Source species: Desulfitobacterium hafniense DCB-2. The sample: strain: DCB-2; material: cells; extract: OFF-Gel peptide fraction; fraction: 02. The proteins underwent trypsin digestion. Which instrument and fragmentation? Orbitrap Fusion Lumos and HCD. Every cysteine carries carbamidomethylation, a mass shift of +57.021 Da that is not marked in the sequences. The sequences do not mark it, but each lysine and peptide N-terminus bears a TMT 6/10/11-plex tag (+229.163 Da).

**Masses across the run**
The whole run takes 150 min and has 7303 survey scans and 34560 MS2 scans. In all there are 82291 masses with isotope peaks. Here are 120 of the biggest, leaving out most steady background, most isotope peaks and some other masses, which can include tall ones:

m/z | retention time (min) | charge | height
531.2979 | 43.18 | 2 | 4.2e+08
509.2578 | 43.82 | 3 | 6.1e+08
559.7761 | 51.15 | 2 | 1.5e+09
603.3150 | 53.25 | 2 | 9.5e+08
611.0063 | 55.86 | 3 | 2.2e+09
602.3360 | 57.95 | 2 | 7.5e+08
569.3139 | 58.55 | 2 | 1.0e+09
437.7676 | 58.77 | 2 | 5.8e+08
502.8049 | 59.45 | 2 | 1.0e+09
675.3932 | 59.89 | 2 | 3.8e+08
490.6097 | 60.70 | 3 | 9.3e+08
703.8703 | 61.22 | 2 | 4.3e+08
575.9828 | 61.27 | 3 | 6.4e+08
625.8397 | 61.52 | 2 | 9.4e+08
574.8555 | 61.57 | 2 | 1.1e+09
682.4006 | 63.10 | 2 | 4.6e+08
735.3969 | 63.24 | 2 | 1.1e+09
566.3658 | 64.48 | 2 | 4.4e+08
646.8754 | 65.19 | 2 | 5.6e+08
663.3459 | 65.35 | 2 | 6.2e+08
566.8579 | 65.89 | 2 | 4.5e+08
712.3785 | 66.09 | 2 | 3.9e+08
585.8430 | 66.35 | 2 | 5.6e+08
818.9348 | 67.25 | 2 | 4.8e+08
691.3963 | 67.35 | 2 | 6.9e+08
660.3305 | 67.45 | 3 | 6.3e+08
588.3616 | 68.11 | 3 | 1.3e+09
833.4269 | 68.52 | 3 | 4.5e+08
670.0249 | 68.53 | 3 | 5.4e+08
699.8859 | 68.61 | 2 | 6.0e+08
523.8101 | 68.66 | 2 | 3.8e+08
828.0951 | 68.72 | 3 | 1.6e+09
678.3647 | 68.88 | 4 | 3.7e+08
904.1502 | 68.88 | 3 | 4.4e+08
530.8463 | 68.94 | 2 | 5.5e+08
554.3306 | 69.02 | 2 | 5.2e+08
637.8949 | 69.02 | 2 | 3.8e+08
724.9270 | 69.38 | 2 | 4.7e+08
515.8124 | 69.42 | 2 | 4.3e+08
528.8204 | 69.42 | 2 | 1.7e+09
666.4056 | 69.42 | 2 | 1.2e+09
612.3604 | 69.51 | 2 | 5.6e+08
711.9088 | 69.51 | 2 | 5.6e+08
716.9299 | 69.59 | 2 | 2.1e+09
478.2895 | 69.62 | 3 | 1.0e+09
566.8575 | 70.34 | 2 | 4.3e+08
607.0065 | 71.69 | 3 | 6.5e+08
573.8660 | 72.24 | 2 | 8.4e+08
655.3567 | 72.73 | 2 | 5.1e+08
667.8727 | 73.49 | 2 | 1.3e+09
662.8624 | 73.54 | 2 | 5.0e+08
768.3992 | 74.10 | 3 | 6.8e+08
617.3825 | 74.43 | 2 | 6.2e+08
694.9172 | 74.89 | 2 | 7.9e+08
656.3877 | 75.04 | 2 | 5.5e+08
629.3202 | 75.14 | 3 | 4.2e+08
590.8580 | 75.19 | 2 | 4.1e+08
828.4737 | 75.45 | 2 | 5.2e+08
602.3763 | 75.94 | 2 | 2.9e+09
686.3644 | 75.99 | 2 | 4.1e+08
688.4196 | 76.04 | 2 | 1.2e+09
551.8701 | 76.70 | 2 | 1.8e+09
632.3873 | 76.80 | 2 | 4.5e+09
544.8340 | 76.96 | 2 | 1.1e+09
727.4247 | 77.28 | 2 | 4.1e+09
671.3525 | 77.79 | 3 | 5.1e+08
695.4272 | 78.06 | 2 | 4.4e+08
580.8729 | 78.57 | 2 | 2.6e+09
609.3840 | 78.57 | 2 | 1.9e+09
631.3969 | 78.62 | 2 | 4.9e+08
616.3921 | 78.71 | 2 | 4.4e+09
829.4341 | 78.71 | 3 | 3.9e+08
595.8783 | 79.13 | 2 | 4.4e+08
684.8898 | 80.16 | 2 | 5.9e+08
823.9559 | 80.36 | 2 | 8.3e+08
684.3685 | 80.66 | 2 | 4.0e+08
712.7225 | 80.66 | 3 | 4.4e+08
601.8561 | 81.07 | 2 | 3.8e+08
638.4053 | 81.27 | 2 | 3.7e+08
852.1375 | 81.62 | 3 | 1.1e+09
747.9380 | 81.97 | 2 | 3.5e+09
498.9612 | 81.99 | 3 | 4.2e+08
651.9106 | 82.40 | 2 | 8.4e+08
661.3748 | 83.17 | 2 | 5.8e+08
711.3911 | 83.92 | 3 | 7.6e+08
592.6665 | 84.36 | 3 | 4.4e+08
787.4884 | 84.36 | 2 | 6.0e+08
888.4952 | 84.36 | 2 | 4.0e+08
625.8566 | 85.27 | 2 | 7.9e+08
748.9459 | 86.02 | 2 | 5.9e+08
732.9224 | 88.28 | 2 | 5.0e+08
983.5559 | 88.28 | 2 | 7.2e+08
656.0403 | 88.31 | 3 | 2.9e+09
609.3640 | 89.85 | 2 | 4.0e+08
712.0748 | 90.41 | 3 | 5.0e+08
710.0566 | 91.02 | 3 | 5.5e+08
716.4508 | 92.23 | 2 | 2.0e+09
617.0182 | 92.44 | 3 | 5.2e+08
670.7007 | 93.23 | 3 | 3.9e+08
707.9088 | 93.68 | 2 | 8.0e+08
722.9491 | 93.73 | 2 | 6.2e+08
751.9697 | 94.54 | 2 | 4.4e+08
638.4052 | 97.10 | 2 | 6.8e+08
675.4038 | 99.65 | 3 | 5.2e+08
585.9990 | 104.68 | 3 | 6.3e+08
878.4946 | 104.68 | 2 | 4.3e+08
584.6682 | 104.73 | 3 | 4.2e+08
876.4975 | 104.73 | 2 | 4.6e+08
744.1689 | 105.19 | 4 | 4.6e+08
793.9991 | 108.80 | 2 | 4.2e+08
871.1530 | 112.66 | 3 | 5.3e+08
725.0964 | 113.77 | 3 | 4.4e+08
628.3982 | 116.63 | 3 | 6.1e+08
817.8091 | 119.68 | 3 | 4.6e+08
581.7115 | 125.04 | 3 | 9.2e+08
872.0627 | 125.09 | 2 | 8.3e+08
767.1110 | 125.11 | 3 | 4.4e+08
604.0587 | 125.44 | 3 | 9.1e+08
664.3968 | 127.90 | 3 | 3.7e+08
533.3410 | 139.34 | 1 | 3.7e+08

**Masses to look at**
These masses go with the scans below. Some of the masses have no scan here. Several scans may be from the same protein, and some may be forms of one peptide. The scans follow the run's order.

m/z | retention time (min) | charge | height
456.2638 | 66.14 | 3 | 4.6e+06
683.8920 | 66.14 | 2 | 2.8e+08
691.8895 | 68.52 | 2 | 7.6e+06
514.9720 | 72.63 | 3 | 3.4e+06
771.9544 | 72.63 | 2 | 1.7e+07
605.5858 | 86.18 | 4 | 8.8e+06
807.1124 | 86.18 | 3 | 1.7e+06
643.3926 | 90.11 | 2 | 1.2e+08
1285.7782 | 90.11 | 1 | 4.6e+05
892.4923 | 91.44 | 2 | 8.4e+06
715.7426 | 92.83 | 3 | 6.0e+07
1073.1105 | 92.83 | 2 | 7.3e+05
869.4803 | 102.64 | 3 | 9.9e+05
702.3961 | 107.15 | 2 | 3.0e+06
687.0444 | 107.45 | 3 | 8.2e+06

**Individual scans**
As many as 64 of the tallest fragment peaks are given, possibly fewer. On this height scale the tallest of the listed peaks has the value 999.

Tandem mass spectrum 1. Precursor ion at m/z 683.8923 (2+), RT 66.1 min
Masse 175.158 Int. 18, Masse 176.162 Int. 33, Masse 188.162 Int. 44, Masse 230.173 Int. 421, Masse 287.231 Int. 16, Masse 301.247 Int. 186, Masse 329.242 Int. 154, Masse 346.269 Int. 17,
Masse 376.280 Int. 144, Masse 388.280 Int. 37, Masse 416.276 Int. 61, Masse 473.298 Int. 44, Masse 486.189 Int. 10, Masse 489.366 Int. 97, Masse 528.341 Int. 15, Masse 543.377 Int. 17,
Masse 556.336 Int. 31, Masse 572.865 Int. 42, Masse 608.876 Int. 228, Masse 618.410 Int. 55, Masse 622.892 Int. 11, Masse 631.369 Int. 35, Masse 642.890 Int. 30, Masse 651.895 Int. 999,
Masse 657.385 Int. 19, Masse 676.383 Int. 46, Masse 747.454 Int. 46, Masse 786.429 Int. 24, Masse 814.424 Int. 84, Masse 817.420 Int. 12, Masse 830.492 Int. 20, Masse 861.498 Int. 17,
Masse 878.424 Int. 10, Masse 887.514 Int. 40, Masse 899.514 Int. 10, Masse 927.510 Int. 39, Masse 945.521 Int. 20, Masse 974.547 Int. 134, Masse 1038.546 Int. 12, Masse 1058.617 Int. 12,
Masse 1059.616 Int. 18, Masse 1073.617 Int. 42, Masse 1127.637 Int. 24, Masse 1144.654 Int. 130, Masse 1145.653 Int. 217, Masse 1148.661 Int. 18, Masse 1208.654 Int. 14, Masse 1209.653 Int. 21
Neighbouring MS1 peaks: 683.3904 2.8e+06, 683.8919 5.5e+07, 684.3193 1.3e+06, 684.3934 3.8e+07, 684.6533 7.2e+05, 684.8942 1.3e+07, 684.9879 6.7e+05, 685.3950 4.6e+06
Interpreted peaks: 651.895 -> parent-CH4SO++, 230.173 -> cleaved tag, 301.247 -> a1+, 329.242 -> b1+, 376.280 -> y1+, 974.547 -> y7-CH4SO+, 489.366 -> y2+, 814.424 -> b6-CH4SO+, 416.276 -> b2+, 618.410 -> y3+, 747.454 -> y4+, 473.298 -> b3+, 887.514 -> y6-CH4SO+, 927.510 -> b7-CH4SO+, 388.280 -> a2+, 556.336 -> b4-CH4SO+, 830.492 -> y5-CH4SO+, 1038.546 -> y7+, 878.424 -> b6+
Call: VSGM[Oxidation]EELK - 0.99
From: Trigger factor domain protein (Dhaf_0732, B8FW10)

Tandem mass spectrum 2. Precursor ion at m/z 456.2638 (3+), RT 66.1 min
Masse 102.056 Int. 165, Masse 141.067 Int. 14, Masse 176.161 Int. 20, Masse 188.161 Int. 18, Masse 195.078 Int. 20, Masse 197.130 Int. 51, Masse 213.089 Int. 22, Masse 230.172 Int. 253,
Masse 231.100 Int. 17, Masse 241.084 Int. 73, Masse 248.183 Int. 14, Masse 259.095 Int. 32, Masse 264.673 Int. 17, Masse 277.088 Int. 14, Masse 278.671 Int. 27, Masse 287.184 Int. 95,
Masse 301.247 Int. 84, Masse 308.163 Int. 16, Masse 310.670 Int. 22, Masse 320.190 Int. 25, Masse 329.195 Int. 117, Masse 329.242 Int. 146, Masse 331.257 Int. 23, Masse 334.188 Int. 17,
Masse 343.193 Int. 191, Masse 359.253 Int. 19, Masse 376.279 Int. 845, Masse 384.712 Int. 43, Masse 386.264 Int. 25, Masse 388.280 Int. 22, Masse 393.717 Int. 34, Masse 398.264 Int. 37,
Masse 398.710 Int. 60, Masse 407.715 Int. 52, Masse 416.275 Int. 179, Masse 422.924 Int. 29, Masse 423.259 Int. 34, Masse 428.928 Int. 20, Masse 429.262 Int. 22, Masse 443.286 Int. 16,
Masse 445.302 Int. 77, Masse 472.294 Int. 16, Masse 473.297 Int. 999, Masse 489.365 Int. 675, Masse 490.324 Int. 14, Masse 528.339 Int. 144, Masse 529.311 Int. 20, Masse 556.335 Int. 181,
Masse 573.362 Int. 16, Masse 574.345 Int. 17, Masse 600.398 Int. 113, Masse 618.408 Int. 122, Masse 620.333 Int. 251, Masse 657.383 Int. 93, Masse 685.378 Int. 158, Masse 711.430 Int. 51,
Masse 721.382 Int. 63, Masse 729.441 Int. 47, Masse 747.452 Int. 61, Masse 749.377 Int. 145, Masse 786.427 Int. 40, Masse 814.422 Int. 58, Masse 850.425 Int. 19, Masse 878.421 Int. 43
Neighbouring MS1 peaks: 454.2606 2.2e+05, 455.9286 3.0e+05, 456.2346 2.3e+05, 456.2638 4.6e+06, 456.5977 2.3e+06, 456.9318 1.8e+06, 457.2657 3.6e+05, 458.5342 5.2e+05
The same neutral mass as scan 1, in a different charge state and at about the same time. Recurring here: that scan's b1+, b2+, b3+, b6+, y1+, y2+, y3+ and y4+.
Interpreted peaks: 473.297 -> b3+, 376.279 -> y1+, 489.365 -> y2+, 230.172 -> cleaved tag, 620.333 -> b4+, 556.335 -> b4-CH4SO+, 416.275 -> b2+, 102.056 -> E immonium, 685.378 -> b5-CH4SO+, 329.242 -> b1+, 749.377 -> b5+, 618.408 -> y3+, 600.398 -> y3-H2O+, 301.247 -> a1+, 445.302 -> a3+, 241.084 -> internal EE-H2O, 721.382 -> a5+, 747.452 -> y4+, 814.422 -> b6-CH4SO+, 729.441 -> y4-H2O+, 878.421 -> b6+, 398.264 -> b2-H2O+, 259.095 -> internal EE, 388.280 -> a2+, 359.253 -> y1-NH3+, 850.425 -> a6+, 231.100 -> internal EE-CO, 277.088 -> internal M[Oxidation]E
Call: VSGM[Oxidation]EELK - 0.99
From: Trigger factor domain protein (Dhaf_0732, B8FW10)

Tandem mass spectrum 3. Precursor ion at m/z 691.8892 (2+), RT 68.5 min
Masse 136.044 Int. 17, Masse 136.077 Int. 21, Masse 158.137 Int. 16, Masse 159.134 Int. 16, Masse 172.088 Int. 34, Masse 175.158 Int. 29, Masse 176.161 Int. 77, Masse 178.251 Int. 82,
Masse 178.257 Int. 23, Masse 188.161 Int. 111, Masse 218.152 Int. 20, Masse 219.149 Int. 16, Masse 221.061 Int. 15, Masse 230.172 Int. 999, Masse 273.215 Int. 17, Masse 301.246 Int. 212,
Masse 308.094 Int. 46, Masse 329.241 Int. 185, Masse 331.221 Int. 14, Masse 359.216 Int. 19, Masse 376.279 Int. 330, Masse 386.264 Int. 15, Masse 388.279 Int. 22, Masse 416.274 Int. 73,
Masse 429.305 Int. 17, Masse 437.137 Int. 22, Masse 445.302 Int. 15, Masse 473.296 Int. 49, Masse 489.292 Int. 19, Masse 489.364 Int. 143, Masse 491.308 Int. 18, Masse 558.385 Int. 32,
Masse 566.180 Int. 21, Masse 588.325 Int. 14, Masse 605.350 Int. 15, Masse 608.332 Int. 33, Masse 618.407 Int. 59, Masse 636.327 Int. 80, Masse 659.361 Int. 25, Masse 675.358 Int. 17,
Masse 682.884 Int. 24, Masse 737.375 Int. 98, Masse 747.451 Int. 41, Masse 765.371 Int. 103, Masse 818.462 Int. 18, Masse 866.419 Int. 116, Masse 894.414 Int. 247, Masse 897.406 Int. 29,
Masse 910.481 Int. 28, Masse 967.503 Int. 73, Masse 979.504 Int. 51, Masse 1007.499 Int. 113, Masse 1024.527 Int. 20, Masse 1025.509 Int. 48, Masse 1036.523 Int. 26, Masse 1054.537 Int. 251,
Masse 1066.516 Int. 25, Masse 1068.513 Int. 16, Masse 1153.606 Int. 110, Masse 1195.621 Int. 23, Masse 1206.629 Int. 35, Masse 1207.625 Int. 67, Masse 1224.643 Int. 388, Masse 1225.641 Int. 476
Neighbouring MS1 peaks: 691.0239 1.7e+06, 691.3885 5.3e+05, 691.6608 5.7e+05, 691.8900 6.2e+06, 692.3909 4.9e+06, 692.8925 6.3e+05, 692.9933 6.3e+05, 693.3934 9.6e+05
Compared with scan 1, the neutral mass is about 15.99 Da heavier. The peaks in common include scan 1's b1+, b2+, b3+, y1+, y2+, y3+ and y4+. Shifted by that mass: that scan's b6+ to 894.414, y7+ to 1054.537.
Interpreted peaks: 230.172 -> cleaved tag, 376.279 -> y1+, 1054.537 -> y7+, 894.414 -> b6+, 301.246 -> a1+, 329.241 -> b1+, 489.364 -> y2+, 866.419 -> a6+, 1007.499 -> b7+, 765.371 -> b5+, 737.375 -> a5+, 636.327 -> b4+, 416.274 -> b2+, 967.503 -> y6+, 618.407 -> y3+, 979.504 -> a7+, 473.296 -> b3+, 308.094 -> internal SGM[Dioxidation], 747.451 -> y4+, 608.332 -> a4+, 910.481 -> y5+, 1036.523 -> y7-H2O+, 682.884 -> parent-H2O++, 437.137 -> internal SGM[Dioxidation]E, 388.279 -> a2+, 445.302 -> a3+
Call: VSGM[Dioxidation]EELK - 0.90
From: Trigger factor domain protein (Dhaf_0732, B8FW10)

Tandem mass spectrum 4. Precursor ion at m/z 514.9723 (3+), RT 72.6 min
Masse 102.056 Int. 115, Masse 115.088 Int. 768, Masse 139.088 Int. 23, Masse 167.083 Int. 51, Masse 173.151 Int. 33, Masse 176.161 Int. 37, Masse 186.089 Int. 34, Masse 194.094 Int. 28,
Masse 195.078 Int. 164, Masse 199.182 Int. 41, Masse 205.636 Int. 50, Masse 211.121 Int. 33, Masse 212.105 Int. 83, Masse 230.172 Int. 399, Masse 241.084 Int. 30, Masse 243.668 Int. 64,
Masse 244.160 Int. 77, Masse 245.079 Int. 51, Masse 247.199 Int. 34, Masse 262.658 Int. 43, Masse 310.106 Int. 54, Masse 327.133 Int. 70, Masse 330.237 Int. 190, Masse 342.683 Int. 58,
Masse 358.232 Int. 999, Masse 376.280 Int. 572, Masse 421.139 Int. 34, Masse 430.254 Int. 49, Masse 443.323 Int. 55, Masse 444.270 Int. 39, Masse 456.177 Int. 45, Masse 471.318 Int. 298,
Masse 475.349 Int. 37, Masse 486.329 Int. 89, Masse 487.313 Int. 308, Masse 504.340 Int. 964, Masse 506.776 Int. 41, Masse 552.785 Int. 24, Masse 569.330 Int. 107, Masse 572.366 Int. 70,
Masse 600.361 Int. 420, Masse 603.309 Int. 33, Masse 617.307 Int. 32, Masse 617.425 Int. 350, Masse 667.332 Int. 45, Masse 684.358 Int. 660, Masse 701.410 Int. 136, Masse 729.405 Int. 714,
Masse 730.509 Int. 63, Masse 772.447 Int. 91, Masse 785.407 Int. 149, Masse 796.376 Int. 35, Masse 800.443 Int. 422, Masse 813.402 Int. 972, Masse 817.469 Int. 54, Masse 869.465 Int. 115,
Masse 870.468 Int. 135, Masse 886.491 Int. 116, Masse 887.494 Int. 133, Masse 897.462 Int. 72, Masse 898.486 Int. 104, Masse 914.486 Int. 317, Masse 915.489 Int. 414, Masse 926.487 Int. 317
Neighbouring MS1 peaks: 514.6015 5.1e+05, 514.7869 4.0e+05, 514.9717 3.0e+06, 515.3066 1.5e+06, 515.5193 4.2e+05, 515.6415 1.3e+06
Interpreted peaks: 358.232 -> b1+, 813.402 -> b5+, 504.340 -> y2+, 684.358 -> b4+, 376.280 -> y1+, 230.172 -> cleaved tag, 617.425 -> y3+, 926.487 -> b6+, 487.313 -> y2-NH3+, 330.237 -> a1+, 785.407 -> a5+, 102.056 -> E immonium, 569.330 -> b3+, 486.329 -> y2-H2O+, 212.105 -> internal PN, 244.160 -> y2-NH3++, 327.133 -> internal PND, 730.509 -> y4+, 245.079 -> internal DE, 667.332 -> b4-NH3+, 456.177 -> internal PNDE, 796.376 -> b5-NH3+
Call: QPNDELIQK - 0.99
From: Methyl-accepting chemotaxis sensory transducer (Dhaf_0283, B8G0T2)

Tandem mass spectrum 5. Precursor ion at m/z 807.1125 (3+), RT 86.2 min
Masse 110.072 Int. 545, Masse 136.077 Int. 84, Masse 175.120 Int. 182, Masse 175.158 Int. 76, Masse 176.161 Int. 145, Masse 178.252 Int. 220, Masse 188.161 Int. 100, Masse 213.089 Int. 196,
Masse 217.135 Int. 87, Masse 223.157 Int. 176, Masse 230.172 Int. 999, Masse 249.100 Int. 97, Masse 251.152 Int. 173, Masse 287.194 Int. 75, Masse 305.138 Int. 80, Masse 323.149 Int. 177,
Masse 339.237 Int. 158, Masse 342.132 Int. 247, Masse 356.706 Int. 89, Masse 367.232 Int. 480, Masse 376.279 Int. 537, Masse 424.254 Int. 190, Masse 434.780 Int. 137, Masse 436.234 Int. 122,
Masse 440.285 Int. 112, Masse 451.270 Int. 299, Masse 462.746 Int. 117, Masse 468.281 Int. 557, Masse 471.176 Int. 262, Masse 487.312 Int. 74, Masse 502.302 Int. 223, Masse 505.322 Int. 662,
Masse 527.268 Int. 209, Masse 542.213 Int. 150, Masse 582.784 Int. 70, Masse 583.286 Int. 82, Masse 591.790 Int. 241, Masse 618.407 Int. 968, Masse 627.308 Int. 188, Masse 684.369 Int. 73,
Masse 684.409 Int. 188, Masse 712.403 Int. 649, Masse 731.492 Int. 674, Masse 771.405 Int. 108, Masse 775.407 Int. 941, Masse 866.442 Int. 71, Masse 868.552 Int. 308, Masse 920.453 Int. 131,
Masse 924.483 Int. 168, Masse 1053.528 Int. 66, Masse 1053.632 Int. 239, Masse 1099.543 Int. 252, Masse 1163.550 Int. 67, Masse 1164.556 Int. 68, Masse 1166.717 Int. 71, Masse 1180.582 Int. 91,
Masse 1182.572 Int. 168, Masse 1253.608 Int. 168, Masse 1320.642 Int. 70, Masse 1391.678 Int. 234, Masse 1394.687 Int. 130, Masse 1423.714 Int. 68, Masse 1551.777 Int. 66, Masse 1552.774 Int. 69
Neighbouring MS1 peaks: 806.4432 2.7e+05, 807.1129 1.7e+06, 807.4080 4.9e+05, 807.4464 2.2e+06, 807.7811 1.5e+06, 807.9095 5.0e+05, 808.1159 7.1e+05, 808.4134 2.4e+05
Interpreted peaks: 230.172 -> cleaved tag, 618.407 -> y3+, 731.492 -> y4+, 505.322 -> y2+, 712.403 -> b4+, 468.281 -> b2+, 110.072 -> H immonium, 376.279 -> y1+, 367.232 -> b1+, 868.552 -> y5+, 471.176 -> internal PDEE, 342.132 -> internal PDE, 591.790 -> b8++, 1053.632 -> y7+, 527.268 -> b7++, 213.089 -> internal PD, 627.308 -> b9++, 684.409 -> a4+, 323.149 -> internal GQH, 223.157 -> internal HL-CO, 251.152 -> internal HL, 924.483 -> b6+, 1182.572 -> b8+, 1253.608 -> b9+, 339.237 -> a1+, 542.213 -> internal PDEEA, 434.780 -> y5++, 436.234 -> internal IGQH, 462.746 -> b6++, 440.285 -> a2+, 356.706 -> b4++, 583.286 -> b8-H2O++ iso1, 487.312 -> y2-H2O+, 1166.717 -> y8+, 582.784 -> b8-H2O++, 1552.774 -> b12+ iso1, 1164.556 -> b8-H2O+, 1423.714 -> b11+, 1053.528 -> b7+, 1551.777 -> b12+
Call: HTPFPDEEAIGQHLIEK - 0.99
From: Trigger factor domain protein (Dhaf_0732, B8FW10)

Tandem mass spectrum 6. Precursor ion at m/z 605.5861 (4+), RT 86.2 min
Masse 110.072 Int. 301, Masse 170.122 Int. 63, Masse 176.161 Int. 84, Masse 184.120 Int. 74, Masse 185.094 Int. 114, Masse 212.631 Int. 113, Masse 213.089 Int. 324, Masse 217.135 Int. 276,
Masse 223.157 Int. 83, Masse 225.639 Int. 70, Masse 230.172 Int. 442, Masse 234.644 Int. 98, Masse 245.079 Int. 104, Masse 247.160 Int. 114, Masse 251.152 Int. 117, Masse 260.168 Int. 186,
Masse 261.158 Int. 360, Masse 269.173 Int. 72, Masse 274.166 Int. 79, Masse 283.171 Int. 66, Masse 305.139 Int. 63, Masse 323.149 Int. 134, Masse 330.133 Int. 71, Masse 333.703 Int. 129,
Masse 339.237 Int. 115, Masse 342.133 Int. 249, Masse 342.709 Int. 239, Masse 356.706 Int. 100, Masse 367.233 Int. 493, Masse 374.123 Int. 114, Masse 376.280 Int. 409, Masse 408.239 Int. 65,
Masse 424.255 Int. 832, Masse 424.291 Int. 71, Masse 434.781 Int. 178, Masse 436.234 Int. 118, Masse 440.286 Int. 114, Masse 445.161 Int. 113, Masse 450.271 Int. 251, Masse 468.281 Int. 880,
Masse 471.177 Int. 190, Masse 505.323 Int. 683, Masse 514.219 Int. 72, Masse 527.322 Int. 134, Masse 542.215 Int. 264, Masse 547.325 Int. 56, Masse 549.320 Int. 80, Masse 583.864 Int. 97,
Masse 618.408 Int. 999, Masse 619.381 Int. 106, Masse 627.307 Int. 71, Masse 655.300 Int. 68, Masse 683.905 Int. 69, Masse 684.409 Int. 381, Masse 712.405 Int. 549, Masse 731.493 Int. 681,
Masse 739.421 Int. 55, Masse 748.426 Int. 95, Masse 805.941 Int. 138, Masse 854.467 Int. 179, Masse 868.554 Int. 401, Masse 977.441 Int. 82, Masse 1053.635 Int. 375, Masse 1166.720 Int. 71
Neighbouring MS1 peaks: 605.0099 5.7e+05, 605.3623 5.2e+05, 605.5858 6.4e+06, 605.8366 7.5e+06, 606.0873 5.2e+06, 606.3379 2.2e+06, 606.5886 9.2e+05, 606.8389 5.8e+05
Same neutral mass as scan 5, in a different charge state and at about the same time. The peaks in common include that scan's y1+, y2+, y3+, y4+, y5+, y5++, y7+ and y8+.
Interpreted peaks: 618.408 -> y3+, 468.281 -> b2+, 505.323 -> y2+, 731.493 -> y4+, 712.405 -> b4+, 367.233 -> b1+, 230.172 -> cleaved tag, 376.280 -> y1+, 868.554 -> y5+, 684.409 -> a4+, 1053.635 -> y7+, 213.089 -> internal PD, 110.072 -> H immonium, 542.215 -> internal PDEEA, 450.271 -> b2-H2O+, 342.133 -> internal PDE, 471.177 -> internal PDEE, 854.467 -> y13++, 434.781 -> y5++, 805.941 -> y12++, 323.149 -> internal GQH, 527.322 -> y7++, 436.234 -> internal IGQH, 251.152 -> internal HL, 339.237 -> a1+, 185.094 -> internal PD-CO, 374.123 -> internal DEE, 440.286 -> a2+, 445.161 -> internal DEEA, 619.381 -> y9++, 245.079 -> internal DE, 356.706 -> b4++, 234.644 -> b2++, 583.864 -> y8++, 748.426 -> y11++, 223.157 -> internal HL-CO, 274.166 -> b3-H2O++, 184.120 -> b1++, 330.133 -> internal EEA, 627.307 -> b9++, 1166.720 -> y8+, 225.639 -> b2-H2O++, 683.905 -> y10++, 655.300 -> internal PDEEAI, 283.171 -> b3++, 547.325 -> b3-H2O+, 739.421 -> y11-H2O++
Call: HTPFPDEEAIGQHLIEK - 0.99
From: Trigger factor domain protein (Dhaf_0732, B8FW10)

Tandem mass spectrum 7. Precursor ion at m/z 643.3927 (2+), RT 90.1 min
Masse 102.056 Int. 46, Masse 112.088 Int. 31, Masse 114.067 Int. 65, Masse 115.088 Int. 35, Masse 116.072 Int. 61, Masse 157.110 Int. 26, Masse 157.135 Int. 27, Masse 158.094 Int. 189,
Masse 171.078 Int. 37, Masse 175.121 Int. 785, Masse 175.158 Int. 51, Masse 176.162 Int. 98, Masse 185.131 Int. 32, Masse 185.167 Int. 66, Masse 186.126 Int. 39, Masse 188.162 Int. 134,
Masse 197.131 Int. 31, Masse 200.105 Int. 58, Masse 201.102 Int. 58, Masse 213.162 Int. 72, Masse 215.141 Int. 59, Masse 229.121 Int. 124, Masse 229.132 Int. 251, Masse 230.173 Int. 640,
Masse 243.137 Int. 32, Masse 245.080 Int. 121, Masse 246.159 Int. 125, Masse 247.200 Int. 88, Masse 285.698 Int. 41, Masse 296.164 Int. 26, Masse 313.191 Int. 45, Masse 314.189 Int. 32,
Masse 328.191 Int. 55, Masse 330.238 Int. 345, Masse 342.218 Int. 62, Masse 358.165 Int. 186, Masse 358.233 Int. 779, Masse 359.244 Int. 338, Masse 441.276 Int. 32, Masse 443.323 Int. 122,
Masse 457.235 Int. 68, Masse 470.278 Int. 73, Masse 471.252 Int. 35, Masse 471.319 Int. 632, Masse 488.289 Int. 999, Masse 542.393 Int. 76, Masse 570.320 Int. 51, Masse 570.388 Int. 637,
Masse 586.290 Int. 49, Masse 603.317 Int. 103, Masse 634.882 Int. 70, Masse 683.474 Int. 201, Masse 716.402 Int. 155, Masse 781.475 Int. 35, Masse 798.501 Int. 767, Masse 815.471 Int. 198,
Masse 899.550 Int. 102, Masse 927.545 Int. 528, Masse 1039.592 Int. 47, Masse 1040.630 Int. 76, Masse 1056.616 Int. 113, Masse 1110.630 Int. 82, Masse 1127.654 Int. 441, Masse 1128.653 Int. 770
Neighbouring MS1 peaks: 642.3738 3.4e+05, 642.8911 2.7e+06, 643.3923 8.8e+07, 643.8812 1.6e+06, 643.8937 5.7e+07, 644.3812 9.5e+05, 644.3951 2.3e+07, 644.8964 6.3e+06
Interpreted peaks: 488.289 -> y4+, 175.121 -> y1+, 358.233 -> b1+, 798.501 -> b5+, 230.173 -> cleaved tag, 570.388 -> b3+, 471.319 -> b2+, 927.545 -> b6+, 330.238 -> a1+, 359.244 -> y3+, 229.132 -> y2-NH3+, 683.474 -> b4+, 815.471 -> y7+, 158.094 -> y1-NH3+, 358.165 -> internal LDE, 716.402 -> y6+, 246.159 -> y2+, 229.121 -> internal LD, 443.323 -> a2+, 245.080 -> internal DE, 603.317 -> y5+, 899.550 -> a6+, 542.393 -> a3+, 1040.630 -> b7+, 470.278 -> y4-H2O+, 213.162 -> internal LV, 634.882 -> parent-NH3++, 457.235 -> internal VLDE, 185.167 -> internal LV-CO, 342.218 -> y3-NH3+, 215.141 -> internal EI-CO, 328.191 -> internal VLD, 586.290 -> y5-NH3+, 102.056 -> E immonium, 471.252 -> internal LDEI, 781.475 -> b5-NH3+, 185.131 -> internal IA, 441.276 -> internal LVLD, 243.137 -> internal EI, 112.088 -> R-NH3 immonium, 157.135 -> internal IA-CO, 157.110 -> y1-H2O+
Call: QLVLDEIAR - 0.99
From: Trigger factor domain protein (Dhaf_0732, B8FW10)

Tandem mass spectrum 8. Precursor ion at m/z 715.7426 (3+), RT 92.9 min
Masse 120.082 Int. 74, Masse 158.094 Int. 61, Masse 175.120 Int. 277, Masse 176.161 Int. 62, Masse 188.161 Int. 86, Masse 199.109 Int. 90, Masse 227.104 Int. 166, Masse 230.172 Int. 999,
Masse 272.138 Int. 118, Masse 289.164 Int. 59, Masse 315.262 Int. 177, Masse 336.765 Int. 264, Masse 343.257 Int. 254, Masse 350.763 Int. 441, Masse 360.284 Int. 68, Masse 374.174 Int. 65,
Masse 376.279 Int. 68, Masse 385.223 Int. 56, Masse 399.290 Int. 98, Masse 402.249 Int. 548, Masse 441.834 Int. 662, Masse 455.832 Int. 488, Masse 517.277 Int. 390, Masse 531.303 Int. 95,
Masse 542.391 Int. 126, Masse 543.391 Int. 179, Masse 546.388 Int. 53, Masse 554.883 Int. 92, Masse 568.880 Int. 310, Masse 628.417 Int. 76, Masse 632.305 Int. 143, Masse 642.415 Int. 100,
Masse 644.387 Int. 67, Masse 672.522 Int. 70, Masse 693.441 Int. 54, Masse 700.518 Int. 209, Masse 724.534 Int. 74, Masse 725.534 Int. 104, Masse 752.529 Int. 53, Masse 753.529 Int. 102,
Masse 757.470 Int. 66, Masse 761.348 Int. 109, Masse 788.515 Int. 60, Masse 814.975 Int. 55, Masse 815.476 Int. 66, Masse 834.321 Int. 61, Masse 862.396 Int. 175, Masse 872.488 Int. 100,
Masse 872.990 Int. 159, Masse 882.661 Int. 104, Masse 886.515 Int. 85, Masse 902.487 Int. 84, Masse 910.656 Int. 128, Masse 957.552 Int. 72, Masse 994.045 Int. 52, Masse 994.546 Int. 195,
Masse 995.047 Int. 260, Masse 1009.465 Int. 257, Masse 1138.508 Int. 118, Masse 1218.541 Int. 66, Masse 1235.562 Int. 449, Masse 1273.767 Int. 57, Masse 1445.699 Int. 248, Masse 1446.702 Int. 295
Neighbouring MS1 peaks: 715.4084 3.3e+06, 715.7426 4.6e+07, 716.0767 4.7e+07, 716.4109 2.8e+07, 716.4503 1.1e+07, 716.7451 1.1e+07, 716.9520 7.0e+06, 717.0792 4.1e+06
Interpreted peaks: 230.172 -> cleaved tag, 402.249 -> y3+, 455.832 -> b4++, 1235.562 -> y10+, 350.763 -> b2++, 517.277 -> y4+, 568.880 -> b6++, 1446.702 -> y12+ iso1, 175.120 -> y1+, 1009.465 -> y8+, 343.257 -> b1+, 1445.699 -> y12+, 700.518 -> b2+, 315.262 -> a1+, 862.396 -> y7+, 227.104 -> internal PE, 872.990 -> b11++ iso1, 632.305 -> y5+, 910.656 -> b4+, 1138.508 -> y9+, 272.138 -> y2-NH3+, 761.348 -> y6+, 882.661 -> a4+, 642.415 -> b7++, 872.488 -> b11++, 399.290 -> b3++, 199.109 -> internal PE-CO, 120.082 -> F immonium, 672.522 -> a2+, 1218.541 -> y10-NH3+, 815.476 -> b10++ iso1, 374.174 -> internal PEF, 158.094 -> y1-NH3+, 289.164 -> y2+, 385.223 -> y3-NH3+, 814.975 -> b10++
Call: LKPLPEFTEDDLNR - 0.99
From: Trigger factor domain protein (Dhaf_0732, B8FW10)

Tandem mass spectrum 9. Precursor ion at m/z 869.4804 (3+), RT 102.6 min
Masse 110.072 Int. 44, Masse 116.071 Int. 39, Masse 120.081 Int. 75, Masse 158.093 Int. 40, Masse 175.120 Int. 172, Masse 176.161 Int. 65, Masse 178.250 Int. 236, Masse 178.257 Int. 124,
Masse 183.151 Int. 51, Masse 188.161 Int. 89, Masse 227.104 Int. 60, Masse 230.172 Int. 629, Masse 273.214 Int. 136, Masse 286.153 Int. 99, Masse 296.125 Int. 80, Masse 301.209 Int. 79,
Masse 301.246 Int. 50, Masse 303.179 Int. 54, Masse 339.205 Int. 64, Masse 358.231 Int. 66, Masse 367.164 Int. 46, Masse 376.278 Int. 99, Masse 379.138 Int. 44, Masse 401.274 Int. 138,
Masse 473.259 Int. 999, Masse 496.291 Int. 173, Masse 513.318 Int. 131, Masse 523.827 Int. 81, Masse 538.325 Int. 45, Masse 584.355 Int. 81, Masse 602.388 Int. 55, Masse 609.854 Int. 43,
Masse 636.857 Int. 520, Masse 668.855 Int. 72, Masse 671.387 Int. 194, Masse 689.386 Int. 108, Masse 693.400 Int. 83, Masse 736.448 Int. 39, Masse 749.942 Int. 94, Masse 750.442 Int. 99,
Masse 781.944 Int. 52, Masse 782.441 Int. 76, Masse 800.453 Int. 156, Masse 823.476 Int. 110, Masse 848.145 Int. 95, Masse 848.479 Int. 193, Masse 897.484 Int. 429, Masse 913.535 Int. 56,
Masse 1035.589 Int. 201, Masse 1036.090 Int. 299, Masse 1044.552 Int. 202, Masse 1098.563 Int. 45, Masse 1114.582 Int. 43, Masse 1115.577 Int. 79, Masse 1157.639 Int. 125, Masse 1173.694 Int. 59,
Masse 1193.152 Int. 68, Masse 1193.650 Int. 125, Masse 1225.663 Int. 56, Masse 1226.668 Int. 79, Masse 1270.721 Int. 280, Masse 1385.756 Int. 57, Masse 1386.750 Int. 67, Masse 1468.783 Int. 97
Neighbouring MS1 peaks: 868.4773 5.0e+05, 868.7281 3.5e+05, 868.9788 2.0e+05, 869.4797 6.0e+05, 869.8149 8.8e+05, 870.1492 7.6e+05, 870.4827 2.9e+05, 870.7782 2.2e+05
Interpreted peaks: 473.259 -> b3+, 230.172 -> cleaved tag, 897.484 -> y8+, 1270.721 -> y11+, 1044.552 -> y9+, 671.387 -> y6+, 848.479 -> parent-CH4SO+++ iso1, 496.291 -> y4-NH3+, 175.120 -> y1+, 273.214 -> a1+, 513.318 -> y4+, 1157.639 -> y10+, 286.153 -> y2-NH3+, 1468.783 -> y13-CH4SO+, 848.145 -> parent-CH4SO+++, 584.355 -> y5+, 301.209 -> b1+, 782.441 -> b10++ iso1, 120.081 -> F immonium, 668.855 -> b8++, 1386.750 -> y12+ iso1, 358.231 -> b2+, 339.205 -> internal PLQ, 227.104 -> internal PE, 1385.756 -> y12+, 602.388 -> internal PFK, 303.179 -> y2+, 781.944 -> b10++, 158.093 -> y1-NH3+
Call: AGDPFKM[Oxidation]DILFPESAPLQR - 0.99
From: Trigger factor domain protein (Dhaf_0732, B8FW10)

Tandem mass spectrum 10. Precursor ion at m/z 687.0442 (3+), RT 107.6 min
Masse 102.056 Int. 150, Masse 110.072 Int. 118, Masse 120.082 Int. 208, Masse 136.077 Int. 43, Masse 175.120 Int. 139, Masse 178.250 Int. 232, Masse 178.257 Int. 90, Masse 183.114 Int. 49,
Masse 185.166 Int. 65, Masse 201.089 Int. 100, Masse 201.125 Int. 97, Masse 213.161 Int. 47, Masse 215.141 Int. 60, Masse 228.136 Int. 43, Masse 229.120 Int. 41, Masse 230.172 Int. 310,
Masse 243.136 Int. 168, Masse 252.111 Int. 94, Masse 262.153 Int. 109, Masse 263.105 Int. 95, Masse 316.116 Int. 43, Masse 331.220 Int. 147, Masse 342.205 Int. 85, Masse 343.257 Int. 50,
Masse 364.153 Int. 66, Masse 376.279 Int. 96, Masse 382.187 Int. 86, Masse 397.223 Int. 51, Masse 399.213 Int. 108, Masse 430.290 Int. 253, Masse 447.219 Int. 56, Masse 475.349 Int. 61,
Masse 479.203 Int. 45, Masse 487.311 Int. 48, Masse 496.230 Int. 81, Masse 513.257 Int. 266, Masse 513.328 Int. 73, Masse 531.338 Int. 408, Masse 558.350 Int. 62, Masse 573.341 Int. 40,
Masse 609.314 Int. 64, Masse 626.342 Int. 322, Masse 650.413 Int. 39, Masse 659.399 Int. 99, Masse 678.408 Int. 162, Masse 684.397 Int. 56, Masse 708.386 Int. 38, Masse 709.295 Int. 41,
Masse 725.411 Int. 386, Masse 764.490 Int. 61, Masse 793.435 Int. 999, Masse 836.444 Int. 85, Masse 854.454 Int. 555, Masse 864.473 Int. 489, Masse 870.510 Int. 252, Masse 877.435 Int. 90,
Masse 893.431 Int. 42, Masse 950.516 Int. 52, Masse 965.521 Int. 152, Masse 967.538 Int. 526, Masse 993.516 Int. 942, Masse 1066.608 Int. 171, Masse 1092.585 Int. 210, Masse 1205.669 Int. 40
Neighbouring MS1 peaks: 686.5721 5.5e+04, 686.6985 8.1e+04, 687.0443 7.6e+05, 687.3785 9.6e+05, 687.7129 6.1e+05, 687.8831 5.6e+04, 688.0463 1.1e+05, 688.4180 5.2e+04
Interpreted peaks: 793.435 -> b5+, 993.516 -> b7+, 854.454 -> y7+, 967.538 -> y8+, 864.473 -> b6+, 531.338 -> b3+, 725.411 -> y6+, 626.342 -> y5+, 230.172 -> cleaved tag, 513.257 -> y4+, 430.290 -> b2+, 1092.585 -> b8+, 120.082 -> F immonium, 1066.608 -> y9+, 243.136 -> internal LE, 678.408 -> b4+, 965.521 -> a7+, 102.056 -> E immonium, 331.220 -> b1+, 175.120 -> y1+, 110.072 -> H immonium, 262.153 -> y2+, 399.213 -> y3+, 201.089 -> internal AE, 201.125 -> internal VT, 263.105 -> internal FD, 252.111 -> internal NH, 382.187 -> y3-NH3+, 836.444 -> y7-H2O+, 342.205 -> internal EVL, 496.230 -> y4-NH3+, 513.328 -> b3-H2O+, 364.153 -> internal TFD, 185.166 -> internal VL-CO, 609.314 -> y5-NH3+, 215.141 -> internal LE-CO, 950.516 -> y8-NH3+, 183.114 -> internal VT-H2O, 213.161 -> internal VL, 316.116 -> internal DAE, 228.136 -> internal IN, 229.120 -> internal EV, 1205.669 -> b9+, 650.413 -> a4+, 708.386 -> y6-NH3+
Call: TVTFDAEVLEVINHSR - 0.99
From: Trigger factor domain protein (Dhaf_0732, B8FW10)

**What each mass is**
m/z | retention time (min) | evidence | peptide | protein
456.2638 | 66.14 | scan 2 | VSGM[Oxidation]EELK | Trigger factor domain protein (B8FW10)
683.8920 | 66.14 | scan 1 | VSGM[Oxidation]EELK | Trigger factor domain protein (B8FW10)
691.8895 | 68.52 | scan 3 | VSGM[Dioxidation]EELK | Trigger factor domain protein (B8FW10)
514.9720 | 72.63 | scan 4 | QPNDELIQK | Methyl-accepting chemotaxis sensory transducer (B8G0T2)
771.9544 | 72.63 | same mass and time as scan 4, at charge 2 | QPNDELIQK | Methyl-accepting chemotaxis sensory transducer (B8G0T2)
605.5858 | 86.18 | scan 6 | HTPFPDEEAIGQHLIEK | Trigger factor domain protein (B8FW10)
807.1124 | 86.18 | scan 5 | HTPFPDEEAIGQHLIEK | Trigger factor domain protein (B8FW10)
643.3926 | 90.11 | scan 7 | QLVLDEIAR | Trigger factor domain protein (B8FW10)
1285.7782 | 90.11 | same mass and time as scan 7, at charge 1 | QLVLDEIAR | Trigger factor domain protein (B8FW10)
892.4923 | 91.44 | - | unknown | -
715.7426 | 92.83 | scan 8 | LKPLPEFTEDDLNR | Trigger factor domain protein (B8FW10)
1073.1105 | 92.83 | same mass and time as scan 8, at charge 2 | LKPLPEFTEDDLNR | Trigger factor domain protein (B8FW10)
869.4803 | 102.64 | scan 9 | AGDPFKM[Oxidation]DILFPESAPLQR | Trigger factor domain protein (B8FW10)
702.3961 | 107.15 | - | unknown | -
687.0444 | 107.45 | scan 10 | TVTFDAEVLEVINHSR | Trigger factor domain protein (B8FW10)

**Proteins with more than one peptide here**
- Scans 1, 2, 3, 5, 6, 7, 8, 9 and 10: 6 peptides of Trigger factor domain protein (Dhaf_0732, B8FW10). These scans cover residues 14-27, 95-113, 118-133, 149-156, 246-254 and 272-288 of its 311 residues.